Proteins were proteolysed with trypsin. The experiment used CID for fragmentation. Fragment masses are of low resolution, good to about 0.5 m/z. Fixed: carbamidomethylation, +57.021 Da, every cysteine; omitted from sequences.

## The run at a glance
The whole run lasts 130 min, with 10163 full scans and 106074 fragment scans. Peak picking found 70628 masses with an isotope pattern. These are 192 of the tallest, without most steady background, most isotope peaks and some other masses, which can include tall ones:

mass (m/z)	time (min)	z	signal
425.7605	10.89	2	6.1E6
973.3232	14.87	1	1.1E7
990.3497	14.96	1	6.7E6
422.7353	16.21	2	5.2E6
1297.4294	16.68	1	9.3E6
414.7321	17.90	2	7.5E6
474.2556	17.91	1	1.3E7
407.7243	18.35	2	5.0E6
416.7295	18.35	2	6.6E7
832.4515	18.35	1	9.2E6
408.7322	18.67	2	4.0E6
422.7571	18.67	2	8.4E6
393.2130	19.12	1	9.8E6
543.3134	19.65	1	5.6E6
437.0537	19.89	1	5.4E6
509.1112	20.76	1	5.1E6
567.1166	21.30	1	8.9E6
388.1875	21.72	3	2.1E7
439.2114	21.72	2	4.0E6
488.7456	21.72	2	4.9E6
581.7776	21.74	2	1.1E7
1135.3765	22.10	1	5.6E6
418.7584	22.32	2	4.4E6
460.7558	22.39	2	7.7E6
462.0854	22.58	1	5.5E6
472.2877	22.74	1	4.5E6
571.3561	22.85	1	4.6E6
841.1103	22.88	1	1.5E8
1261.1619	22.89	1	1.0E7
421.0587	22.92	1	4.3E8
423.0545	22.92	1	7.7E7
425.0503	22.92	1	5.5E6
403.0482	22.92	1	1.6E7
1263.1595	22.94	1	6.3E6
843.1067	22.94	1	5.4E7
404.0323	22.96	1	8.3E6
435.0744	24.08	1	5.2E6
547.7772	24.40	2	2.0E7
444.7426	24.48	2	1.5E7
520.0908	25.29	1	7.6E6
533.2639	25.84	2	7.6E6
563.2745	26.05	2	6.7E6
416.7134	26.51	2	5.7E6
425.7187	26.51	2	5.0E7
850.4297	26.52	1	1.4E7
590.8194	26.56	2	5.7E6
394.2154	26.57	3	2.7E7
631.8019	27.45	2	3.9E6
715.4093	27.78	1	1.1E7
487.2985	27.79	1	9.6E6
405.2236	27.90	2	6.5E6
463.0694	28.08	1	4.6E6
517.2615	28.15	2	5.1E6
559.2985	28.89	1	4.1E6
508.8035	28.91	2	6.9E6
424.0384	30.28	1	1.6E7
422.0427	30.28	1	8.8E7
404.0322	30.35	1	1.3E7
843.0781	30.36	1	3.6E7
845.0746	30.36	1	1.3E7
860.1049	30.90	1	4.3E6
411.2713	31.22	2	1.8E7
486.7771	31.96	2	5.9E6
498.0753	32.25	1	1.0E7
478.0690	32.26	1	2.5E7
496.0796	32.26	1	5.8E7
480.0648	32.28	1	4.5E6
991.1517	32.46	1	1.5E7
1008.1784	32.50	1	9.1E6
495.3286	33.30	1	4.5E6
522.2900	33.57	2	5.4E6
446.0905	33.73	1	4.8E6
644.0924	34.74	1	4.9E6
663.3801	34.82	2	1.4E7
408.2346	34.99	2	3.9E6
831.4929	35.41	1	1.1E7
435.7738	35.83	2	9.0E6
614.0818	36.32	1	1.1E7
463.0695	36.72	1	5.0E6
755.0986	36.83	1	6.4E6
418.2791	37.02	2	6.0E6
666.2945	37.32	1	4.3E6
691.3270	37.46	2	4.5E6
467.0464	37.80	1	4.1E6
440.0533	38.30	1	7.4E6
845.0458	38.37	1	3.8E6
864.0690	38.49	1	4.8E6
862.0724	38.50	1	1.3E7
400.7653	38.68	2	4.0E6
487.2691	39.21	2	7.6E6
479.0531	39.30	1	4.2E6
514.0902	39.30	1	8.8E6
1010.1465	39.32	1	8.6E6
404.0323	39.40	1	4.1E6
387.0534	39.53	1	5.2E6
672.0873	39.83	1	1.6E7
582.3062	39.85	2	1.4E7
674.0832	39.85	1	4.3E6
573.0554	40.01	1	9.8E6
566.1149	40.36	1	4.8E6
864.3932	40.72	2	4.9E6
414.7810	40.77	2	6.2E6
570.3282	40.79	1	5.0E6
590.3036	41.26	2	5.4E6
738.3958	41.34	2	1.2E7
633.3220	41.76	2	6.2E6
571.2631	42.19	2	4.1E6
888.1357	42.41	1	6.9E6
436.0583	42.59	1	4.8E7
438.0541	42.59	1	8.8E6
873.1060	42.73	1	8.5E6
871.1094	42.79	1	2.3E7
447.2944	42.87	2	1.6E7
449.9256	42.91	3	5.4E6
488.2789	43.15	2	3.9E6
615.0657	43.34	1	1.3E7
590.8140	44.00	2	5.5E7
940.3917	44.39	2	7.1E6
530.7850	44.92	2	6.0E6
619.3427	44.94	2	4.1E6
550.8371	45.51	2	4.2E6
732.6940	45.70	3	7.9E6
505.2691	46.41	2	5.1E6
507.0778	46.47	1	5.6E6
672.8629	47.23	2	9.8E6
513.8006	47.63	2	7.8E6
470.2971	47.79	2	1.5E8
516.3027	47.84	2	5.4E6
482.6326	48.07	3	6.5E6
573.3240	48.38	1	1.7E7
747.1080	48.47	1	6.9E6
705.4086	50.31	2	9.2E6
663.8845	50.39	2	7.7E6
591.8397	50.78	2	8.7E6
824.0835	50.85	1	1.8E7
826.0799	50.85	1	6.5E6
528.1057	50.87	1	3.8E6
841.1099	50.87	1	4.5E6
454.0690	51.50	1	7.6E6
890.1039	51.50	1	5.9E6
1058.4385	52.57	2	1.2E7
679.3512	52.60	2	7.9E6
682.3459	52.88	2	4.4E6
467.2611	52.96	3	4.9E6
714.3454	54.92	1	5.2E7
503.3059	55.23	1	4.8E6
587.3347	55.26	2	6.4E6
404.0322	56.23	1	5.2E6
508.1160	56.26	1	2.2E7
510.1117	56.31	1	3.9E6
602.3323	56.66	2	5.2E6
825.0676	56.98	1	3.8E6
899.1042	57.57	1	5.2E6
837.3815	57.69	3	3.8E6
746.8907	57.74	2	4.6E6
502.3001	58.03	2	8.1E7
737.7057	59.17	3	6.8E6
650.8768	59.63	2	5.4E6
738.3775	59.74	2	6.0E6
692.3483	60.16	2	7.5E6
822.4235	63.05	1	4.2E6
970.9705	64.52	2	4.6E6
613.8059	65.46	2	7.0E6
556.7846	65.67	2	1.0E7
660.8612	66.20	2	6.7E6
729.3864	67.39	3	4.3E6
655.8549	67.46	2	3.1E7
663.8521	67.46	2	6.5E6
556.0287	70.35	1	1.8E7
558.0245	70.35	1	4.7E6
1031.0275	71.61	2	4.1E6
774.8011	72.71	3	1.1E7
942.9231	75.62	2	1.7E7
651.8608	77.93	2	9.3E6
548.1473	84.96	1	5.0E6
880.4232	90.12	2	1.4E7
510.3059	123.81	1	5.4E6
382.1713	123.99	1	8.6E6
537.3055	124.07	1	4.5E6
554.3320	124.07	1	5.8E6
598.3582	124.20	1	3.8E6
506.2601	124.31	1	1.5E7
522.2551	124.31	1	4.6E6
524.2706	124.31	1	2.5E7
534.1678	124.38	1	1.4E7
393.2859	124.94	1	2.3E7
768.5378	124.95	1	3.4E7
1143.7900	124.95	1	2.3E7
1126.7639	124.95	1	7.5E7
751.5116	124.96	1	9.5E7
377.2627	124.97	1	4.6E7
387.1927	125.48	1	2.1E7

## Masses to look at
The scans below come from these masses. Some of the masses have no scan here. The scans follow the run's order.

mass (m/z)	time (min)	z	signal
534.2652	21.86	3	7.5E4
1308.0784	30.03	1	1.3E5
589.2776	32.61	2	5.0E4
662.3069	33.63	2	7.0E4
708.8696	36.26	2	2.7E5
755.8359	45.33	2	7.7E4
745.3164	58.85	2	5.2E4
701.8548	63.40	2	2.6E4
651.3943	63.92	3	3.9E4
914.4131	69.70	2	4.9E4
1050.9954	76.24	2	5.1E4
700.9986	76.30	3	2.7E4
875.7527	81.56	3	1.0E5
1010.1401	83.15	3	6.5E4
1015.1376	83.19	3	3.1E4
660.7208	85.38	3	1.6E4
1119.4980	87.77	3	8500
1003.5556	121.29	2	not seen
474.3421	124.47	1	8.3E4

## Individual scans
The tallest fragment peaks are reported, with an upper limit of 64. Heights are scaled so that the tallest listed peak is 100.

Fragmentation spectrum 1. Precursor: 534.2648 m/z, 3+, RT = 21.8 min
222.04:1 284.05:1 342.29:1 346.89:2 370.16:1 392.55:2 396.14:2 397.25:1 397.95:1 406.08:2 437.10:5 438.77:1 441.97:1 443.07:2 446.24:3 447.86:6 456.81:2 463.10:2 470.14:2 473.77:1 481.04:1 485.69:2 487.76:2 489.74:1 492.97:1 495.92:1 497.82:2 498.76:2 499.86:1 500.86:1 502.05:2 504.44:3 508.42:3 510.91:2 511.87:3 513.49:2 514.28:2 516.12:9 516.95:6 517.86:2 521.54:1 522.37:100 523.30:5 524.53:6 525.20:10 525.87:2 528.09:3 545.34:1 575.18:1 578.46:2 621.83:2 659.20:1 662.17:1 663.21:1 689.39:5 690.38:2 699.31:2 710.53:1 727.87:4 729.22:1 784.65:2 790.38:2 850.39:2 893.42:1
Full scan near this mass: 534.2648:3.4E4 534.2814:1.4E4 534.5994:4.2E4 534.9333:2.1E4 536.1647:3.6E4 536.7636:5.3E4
Labelled peaks: 689.39 (y(6)), 522.37 (b(5)), 578.46 (b(11)++), 621.83 (b(12)++ +S), 727.87 (b(14)++ +VL), 523.30 (b(5) isotope), 690.38 (y(6) isotope)
Suggested sequence: HPAESTSTTNESVLK (prob. 0.99)

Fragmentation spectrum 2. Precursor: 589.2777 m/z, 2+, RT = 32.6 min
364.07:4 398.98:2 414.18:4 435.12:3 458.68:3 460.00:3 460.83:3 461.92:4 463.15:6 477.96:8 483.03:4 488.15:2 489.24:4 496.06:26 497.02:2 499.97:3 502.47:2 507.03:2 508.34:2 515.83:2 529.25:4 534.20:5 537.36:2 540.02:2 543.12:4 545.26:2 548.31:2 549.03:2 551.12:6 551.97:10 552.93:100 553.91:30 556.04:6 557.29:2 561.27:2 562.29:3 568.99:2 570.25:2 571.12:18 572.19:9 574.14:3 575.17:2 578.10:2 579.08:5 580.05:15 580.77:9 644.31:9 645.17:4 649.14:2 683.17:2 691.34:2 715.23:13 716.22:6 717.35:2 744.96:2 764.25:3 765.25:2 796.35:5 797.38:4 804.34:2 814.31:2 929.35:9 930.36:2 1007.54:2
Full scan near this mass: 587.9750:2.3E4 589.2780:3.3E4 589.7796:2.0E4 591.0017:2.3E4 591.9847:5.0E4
Labelled peaks: 414.18 (y(4)), 529.25 (y(5) +D), 644.31 (y(6) +D), 715.23 (y(7) +A), 929.35 (y(9) +DV), 364.07 (b(3) +FTD), 463.15 (b(4) +V), 534.20 (b(5) +A), 764.25 (b(7) +DD), 796.35 (y(8)-H2O), 435.12 (a(4)), 580.05 (prec-H2O++), 645.17 (y(6) isotope), 716.22 (y(7) isotope), 765.25 (b(7) isotope), 930.36 (y(9) isotope)
Suggested sequence: FTDVADDPAAR (prob. 0.99)

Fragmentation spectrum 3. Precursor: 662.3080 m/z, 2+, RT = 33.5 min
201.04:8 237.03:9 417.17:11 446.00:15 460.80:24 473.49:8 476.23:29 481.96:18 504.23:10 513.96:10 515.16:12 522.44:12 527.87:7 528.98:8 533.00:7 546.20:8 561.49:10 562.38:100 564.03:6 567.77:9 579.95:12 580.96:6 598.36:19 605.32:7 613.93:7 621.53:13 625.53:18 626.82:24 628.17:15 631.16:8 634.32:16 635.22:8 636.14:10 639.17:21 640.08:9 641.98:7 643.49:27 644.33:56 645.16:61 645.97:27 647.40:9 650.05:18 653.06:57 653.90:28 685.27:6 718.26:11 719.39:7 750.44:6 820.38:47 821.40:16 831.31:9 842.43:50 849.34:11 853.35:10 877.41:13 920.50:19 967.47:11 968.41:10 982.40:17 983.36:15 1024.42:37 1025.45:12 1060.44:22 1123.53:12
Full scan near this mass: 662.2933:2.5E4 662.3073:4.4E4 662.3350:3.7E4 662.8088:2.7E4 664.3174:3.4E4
Labelled peaks: 634.32 (y(6)), 820.38 (y(8) +GE), 967.47 (y(9) +F), 1024.42 (y(10) +G), 1123.53 (y(11) +V), 562.38 (y(11)++), 626.82 (y(12)++ +E), 504.23 (b(5)), 515.16 (y(5)-H2O), 476.23 (a(5)), 653.06 (prec-H2O++), 635.22 (y(6) isotope), 821.40 (y(8) isotope), 1025.45 (y(10) isotope)
Suggested sequence: AEVGFGETDEAAK (prob. 0.99)

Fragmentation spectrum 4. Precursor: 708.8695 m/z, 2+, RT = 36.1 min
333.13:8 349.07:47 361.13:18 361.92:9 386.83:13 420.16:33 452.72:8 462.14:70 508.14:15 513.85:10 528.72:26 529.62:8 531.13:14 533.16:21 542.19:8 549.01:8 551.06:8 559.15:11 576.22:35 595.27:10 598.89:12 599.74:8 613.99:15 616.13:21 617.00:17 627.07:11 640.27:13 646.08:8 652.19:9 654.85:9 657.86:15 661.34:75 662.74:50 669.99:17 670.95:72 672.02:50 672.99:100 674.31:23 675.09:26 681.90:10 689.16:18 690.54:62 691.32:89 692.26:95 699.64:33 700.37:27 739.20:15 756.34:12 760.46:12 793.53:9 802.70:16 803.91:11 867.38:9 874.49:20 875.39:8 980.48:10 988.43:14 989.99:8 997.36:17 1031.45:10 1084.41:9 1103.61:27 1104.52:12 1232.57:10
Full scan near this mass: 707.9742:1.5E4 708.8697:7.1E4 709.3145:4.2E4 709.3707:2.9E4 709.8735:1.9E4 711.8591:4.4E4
Labelled peaks: 333.13 (y(3) +SVK), 420.16 (y(4) +S), 533.16 (y(5) +L), 661.34 (y(6) +Q), 760.46 (y(7) +V), 874.49 (y(8) +N), 988.43 (y(9) +N), 1103.61 (y(10) +D), 1232.57 (y(11) +E), 756.34 (b(7)), 997.36 (b(9) +QL), 1084.41 (b(10) +S), 640.27 (b(6)-NH3), 739.20 (b(7)-NH3), 867.38 (b(8)-NH3), 980.48 (b(9)-NH3), 699.64 (prec-H2O++), 875.39 (y(8) isotope), 1104.52 (y(10) isotope)
Suggested sequence: LAEDNNVQLSSVK (prob. 0.99)

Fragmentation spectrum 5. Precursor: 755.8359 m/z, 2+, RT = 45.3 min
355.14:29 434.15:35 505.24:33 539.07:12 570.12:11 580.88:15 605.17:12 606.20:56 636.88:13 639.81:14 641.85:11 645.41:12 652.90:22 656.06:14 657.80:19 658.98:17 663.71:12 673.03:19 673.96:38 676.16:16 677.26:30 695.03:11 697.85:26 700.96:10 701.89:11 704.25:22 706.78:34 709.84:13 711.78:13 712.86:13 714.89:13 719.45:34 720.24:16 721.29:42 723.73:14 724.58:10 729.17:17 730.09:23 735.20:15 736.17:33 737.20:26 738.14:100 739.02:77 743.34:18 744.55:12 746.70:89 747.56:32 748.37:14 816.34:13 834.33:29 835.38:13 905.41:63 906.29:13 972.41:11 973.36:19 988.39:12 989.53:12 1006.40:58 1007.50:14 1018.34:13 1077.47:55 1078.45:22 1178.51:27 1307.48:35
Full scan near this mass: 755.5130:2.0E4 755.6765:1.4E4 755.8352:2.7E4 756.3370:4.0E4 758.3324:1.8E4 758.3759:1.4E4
Labelled peaks: 434.15 (y(4)), 505.24 (y(5) +A), 606.20 (y(6) +T), 677.26 (y(7) +A), 748.37 (y(8) +A), 835.38 (y(9) +S), 1078.45 (y(11) +QD), 676.16 (b(6)), 834.33 (b(8) +SA), 905.41 (b(9) +A), 1006.40 (b(10) +T), 1077.47 (b(11) +A), 1178.51 (b(12) +T), 1307.48 (b(13) +E), 816.34 (b(8)-H2O), 988.39 (b(10)-H2O), 746.70 (prec-H2O++), 906.29 (b(9) isotope), 1007.50 (b(10) isotope)
Suggested sequence: IFGDQDSAATATEGQ (prob. 0.99)

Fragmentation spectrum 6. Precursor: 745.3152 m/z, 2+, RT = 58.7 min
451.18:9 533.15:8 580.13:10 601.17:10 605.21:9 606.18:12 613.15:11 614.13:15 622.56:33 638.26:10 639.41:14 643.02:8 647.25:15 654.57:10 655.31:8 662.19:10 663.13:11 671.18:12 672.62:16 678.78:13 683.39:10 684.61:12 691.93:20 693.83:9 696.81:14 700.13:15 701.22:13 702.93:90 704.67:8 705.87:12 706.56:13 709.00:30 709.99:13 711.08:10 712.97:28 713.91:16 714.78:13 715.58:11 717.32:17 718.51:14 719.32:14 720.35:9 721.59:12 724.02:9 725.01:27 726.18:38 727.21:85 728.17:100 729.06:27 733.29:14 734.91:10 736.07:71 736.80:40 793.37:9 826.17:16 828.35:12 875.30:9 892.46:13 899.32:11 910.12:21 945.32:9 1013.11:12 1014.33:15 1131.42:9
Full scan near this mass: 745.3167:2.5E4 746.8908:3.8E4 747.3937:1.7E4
Labelled peaks: 451.18 (y(3) +FER), 580.13 (y(4) +E), 727.21 (y(5) +F), 828.35 (y(6) +T), 899.32 (y(7) +A), 1014.33 (y(8) +D), 622.56 (y(10)++ +TQ), 662.19 (b(6)), 910.12 (b(8) +TF), 736.07 (prec-H2O++)
Suggested sequence: DMTQDATFEFER (prob. 0.99)

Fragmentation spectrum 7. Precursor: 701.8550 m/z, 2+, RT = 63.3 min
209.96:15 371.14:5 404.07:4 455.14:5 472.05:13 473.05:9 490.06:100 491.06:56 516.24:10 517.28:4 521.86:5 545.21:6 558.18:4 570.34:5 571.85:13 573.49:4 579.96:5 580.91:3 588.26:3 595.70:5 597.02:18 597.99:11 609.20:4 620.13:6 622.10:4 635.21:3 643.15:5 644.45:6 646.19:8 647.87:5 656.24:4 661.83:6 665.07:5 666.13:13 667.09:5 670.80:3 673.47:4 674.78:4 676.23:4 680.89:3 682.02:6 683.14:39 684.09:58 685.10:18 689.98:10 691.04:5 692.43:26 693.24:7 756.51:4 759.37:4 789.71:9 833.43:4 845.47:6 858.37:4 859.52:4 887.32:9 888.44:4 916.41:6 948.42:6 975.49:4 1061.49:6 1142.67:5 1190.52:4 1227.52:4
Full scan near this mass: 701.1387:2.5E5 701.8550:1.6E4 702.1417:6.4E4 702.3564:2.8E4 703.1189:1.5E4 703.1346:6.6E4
Labelled peaks: 516.24 (y(5)), 833.43 (y(7) +MW), 948.42 (y(8) +D), 1061.49 (y(9) +L), 1190.52 (y(10) +E), 455.14 (b(4)), 570.34 (b(5) +D), 887.32 (b(7) +MW), 683.14 (b(6)-H2O), 517.28 (y(5) isotope), 888.44 (b(7) isotope)
Suggested sequence: VIELDMWPNSAK (prob. 0.50)

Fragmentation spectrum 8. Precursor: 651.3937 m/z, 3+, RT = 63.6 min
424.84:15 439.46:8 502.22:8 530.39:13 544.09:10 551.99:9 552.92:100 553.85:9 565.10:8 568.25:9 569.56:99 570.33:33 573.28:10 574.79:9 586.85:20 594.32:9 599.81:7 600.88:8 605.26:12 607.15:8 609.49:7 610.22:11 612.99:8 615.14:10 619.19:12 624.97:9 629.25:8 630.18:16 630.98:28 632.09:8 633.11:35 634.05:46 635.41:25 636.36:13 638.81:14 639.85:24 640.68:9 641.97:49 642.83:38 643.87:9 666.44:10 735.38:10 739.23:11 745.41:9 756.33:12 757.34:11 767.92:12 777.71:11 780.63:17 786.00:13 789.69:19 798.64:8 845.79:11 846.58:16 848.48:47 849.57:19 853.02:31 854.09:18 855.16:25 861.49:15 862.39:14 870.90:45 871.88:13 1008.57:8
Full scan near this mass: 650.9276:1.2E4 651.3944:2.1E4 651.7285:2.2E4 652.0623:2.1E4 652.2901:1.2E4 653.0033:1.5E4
Labelled peaks: 569.56 (y(5)), 666.44 (y(6) +P), 780.63 (y(7) +N), 552.92 (y(10)++ +PNI), 609.49 (y(11)++ +I), 735.38 (b(8)), 848.48 (b(9) +I), 424.84 (b(9)++), 530.39 (b(11)++ +PN), 586.85 (b(12)++ +I), 798.64 (b(16)++), 855.16 (b(17)++ +L), 849.57 (b(9) isotope)
Suggested sequence: VTIAHGGVIPNINPVLLPK (prob. 0.50); else VTIAHGGVLPNINPVLLPK (prob. 0.50)
I/L variants: identical fragment masses.

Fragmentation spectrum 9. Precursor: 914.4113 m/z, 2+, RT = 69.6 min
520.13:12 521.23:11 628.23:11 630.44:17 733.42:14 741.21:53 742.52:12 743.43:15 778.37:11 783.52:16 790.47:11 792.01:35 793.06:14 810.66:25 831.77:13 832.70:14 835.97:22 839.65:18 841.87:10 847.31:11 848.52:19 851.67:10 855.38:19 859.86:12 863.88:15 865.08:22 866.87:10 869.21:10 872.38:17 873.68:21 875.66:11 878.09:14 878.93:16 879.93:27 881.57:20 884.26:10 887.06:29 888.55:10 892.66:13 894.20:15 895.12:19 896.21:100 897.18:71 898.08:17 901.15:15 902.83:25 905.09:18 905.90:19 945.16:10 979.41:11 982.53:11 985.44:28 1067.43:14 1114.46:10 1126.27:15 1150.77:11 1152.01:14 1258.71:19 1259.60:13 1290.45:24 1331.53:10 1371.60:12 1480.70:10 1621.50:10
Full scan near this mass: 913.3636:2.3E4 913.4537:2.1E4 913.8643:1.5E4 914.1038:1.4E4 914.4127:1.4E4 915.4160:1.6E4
Labelled peaks: 628.23 (y(6)), 743.43 (y(7) +D), 872.38 (y(8) +E), 985.44 (y(9) +I), 1114.46 (y(10) +E), 1371.60 (y(12) +EQ), 1331.53 (b(12)), 792.01 (b(15)++ +GGH), 855.38 (y(8)-NH3), 1067.43 (b(10)-H2O)
Suggested sequence: SAGQLEQEIEDMGGHLN (prob. 0.99)

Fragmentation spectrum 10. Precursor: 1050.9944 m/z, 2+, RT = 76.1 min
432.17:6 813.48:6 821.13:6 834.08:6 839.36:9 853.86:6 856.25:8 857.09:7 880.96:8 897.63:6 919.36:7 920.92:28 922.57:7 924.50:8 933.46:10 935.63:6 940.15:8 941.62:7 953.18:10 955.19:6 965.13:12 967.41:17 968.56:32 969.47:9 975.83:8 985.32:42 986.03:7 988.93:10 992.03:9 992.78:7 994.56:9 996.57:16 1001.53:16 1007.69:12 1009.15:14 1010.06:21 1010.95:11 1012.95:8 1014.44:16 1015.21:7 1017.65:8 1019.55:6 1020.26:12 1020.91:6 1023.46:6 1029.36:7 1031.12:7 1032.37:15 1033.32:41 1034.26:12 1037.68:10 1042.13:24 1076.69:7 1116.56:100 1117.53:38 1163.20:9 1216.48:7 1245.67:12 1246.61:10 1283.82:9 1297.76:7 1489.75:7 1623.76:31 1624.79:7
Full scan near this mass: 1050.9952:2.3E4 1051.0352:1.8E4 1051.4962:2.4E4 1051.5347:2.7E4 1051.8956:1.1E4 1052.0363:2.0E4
Labelled peaks: 922.57 (y(7)), 1019.55 (y(8) +P), 1116.56 (y(9) +P), 1245.67 (y(10) +E), 1623.76 (y(13) +TNY), 920.92 (y(15)++ +CG), 856.25 (b(7)), 985.32 (b(8) +E), 1001.53 (y(8)-H2O), 839.36 (b(7)-NH3), 967.41 (b(8)-H2O), 968.56 (y(16)-H2O++ or b(8)-NH3), 1042.13 (prec-H2O++), 1117.53 (y(9) isotope), 1246.61 (y(10) isotope), 1624.79 (y(13) isotope)
Suggested sequence: FLCGTNYEPPPFENFIR (prob. 0.90)

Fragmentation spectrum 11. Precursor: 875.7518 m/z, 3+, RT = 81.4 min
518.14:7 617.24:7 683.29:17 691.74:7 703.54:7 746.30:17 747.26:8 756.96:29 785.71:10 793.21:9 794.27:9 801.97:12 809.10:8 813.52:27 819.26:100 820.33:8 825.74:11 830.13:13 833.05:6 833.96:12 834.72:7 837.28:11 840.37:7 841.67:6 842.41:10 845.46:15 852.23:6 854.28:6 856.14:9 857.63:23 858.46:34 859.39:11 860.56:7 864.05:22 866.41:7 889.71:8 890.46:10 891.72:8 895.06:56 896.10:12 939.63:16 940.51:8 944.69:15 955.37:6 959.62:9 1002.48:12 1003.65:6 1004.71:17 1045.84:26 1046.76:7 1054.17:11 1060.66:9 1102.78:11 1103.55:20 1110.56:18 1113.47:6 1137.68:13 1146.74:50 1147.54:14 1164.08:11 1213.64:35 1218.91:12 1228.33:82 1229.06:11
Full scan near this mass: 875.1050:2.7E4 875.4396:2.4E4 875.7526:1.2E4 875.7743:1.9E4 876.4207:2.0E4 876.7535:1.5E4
Labelled peaks: 683.29 (y(13)++), 756.96 (y(14)++ +F), 813.52 (y(15)++ +L), 895.06 (y(16)++ +Y), 944.69 (y(17)++ +V), 1002.48 (y(18)++ +D), 1045.84 (y(19)++ +S), 1146.74 (y(21)++ +SD), 1228.33 (y(22)++ +Y), 852.23 (y(23)+++ +V), 837.28 (b(8)), 1113.47 (b(10) +YL), 794.27 (b(14)++), 518.14 (b(5)-H2O), 819.26 (y(22)+++ or b(8)-H2O)
Suggested sequence: AVYSDSDVYLFDDPLSALDAHVGR (prob. 0.90)

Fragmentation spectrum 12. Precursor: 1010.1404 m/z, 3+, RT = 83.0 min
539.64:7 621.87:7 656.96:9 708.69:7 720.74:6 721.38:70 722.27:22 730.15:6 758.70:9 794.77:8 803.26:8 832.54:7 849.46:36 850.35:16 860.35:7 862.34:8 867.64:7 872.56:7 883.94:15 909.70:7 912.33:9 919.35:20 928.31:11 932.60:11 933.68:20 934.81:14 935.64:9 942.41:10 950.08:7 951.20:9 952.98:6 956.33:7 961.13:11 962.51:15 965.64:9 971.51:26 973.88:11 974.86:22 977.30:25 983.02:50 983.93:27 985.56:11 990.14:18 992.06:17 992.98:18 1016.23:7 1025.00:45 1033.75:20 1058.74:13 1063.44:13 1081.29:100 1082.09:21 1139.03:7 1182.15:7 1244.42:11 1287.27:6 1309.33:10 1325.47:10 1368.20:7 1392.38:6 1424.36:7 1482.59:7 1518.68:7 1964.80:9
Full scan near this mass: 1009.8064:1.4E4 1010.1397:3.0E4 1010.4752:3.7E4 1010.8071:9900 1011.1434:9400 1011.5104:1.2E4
Labelled peaks: 721.38 (y(7)), 849.46 (y(8) +Q), 962.51 (y(9) +L), 1063.44 (y(10) +T), 730.15 (b(17)++), 803.26 (b(18)++ +F), 933.68 (b(20)++ +EM), 1964.80 (b(21) +V), 983.02 (b(21)++), 1033.75 (b(22)++ +T), 832.54 (y(8)-NH3), 720.74 (b(17)-H2O++), 973.88 (b(21)-H2O++), 1081.29 (b(23)-H2O++), 1309.33 (y(25)++ or b(28)++), 722.27 (y(7) isotope), 850.35 (y(8) isotope)
Suggested sequence: AAPGGGGATDAGPEDSFFEMVTLQPGGVYTK as its M+1 isotope (prob. 0.60)

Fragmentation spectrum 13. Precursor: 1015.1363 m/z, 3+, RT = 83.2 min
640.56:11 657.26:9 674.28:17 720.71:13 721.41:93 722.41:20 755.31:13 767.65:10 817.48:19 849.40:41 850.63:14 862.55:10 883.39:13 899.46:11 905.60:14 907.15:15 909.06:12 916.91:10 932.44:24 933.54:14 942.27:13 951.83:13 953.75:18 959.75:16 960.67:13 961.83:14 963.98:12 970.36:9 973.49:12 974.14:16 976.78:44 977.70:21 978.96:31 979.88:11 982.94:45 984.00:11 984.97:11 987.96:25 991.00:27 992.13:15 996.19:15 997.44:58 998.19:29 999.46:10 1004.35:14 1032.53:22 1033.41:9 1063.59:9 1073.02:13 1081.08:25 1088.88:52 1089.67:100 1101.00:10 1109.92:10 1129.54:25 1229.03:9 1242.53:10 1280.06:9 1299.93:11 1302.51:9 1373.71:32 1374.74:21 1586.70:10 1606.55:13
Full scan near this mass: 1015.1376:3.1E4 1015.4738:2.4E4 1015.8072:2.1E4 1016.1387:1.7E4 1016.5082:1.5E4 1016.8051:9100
Labelled peaks: 721.41 (y(7)), 849.40 (y(8) +Q), 1063.59 (y(10) +TL), 1081.08 (y(19)++), 755.31 (b(10)), 883.39 (b(12) +AG), 991.00 (b(21)++), 1088.88 (b(23)-H2O++), 1032.53 (y(18)++ or b(22)-H2O++), 722.41 (y(7) isotope)
Suggested sequence: AAPGGGGATDAGPEDSFFEM[Oxidation]VTLQPGGVYTK (prob. 0.90)

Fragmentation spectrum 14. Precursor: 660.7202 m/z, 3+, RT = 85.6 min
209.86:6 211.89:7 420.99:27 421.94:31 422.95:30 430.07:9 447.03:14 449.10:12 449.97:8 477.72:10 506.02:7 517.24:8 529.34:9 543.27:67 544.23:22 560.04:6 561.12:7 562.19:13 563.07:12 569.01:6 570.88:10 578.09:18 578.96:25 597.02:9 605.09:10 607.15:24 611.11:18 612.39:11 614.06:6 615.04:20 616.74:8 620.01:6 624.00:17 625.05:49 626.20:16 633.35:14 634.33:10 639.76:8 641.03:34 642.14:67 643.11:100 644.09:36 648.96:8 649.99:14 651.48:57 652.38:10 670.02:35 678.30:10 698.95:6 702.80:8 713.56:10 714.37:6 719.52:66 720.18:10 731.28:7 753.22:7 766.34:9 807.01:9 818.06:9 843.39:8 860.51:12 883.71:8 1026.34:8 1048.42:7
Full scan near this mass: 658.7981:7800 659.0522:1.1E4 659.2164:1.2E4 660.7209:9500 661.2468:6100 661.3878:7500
Labelled peaks: 543.27 (y(5)), 642.14 (y(6) +V), 477.72 (y(9)++ +IQA), 578.09 (y(11)++ +SI), 611.11 (b(6)), 1026.34 (b(10)), 670.02 (b(13)++ +IQA), 719.52 (b(14)++ +V), 561.12 (b(11)-H2O++), 625.05 (b(12)-H2O++ or y(6)-NH3), 544.23 (y(5) isotope)
Suggested sequence: IGVVELSQSIIQAVPLSAR (prob. 0.80)

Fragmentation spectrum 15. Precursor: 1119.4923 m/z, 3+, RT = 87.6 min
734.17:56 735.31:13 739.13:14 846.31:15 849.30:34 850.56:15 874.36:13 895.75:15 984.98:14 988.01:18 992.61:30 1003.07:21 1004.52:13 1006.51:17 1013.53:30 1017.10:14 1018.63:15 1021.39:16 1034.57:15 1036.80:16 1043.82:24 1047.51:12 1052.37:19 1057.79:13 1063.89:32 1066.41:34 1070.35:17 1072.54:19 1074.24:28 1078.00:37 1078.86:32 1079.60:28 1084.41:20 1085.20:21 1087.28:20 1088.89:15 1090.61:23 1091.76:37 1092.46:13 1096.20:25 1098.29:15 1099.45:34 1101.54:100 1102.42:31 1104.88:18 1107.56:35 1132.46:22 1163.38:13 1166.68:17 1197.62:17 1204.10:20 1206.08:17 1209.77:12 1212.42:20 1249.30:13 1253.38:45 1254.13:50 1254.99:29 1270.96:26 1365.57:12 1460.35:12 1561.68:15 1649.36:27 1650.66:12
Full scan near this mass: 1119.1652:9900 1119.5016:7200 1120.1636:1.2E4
Labelled peaks: 734.17 (y(7)), 849.30 (y(8) +D), 1249.30 (y(12)), 739.13 (b(7)), 1365.57 (b(11)), 1204.10 (b(21)++), 1253.38 (b(22)++ +V), 1460.35 (b(26)++), 1088.89 (b(19)++ or y(20)++), 735.31 (y(7) isotope)
Suggested sequence: NPEDPDAYYNWALVLQESADN[Deamidated]VDPNSDSSK as its M+2 isotope (prob. 0.40); else NPEDPDAYYNWALVLQ[Deamidated]ESADNVDPNSDSSK as its M+2 isotope (prob. 0.10)

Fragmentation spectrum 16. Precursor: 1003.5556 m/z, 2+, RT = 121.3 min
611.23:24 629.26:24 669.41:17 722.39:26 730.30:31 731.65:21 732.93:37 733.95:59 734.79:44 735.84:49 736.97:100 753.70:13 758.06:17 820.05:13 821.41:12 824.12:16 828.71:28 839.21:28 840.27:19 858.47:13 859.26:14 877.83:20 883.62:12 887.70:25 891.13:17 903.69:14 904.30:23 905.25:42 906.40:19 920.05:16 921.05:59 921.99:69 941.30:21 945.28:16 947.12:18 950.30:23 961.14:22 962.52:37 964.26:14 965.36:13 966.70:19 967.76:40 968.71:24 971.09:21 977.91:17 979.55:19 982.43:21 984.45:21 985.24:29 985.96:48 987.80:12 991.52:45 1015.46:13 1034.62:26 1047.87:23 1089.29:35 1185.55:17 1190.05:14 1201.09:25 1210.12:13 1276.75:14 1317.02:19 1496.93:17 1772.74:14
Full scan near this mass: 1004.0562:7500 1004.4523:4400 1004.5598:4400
Labelled peaks: 722.39 (y(6)), 821.41 (y(7) +V), 991.52 (y(9) +GL), 1276.75 (y(12) +GDL), 903.69 (y(17)++), 947.12 (y(18)++ +S), 629.26 (b(6)), 730.30 (b(7) +T), 1015.46 (b(10) +GDL), 1185.55 (b(12) +GL), 1496.93 (b(15) +VVL), 1772.74 (b(17) +YL), 611.23 (b(6)-H2O)
Suggested sequence: [Acetyl]-ASLDTVTGDLGLVVLYLSK (prob. 0.90)

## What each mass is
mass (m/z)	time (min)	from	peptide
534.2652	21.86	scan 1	HPAESTSTTNESVLK
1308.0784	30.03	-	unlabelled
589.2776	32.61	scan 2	FTDVADDPAAR
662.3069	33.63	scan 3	AEVGFGETDEAAK
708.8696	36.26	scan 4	LAEDNNVQLSSVK
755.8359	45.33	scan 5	IFGDQDSAATATEGQ
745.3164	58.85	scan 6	DMTQDATFEFER
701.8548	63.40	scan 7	VIELDMWPNSAK (only a guess)
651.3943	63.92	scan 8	VTIAHGGVIPNINPVLLPK (I or L uncertain)
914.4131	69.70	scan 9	SAGQLEQEIEDMGGHLN
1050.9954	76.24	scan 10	FLCGTNYEPPPFENFIR
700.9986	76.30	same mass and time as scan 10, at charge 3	FLCGTNYEPPPFENFIR
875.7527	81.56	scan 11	AVYSDSDVYLFDDPLSALDAHVGR
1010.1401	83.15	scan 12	AAPGGGGATDAGPEDSFFEMVTLQPGGVYTK as its M+1 isotope (uncertain)
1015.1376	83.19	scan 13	AAPGGGGATDAGPEDSFFEM[Oxidation]VTLQPGGVYTK
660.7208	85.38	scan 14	IGVVELSQSIIQAVPLSAR (uncertain)
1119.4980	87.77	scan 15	NPEDPDAYYNWALVLQESADN[Deamidated]VDPNSDSSK as its M+2 isotope (only a guess)
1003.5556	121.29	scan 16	[Acetyl]-ASLDTVTGDLGLVVLYLSK
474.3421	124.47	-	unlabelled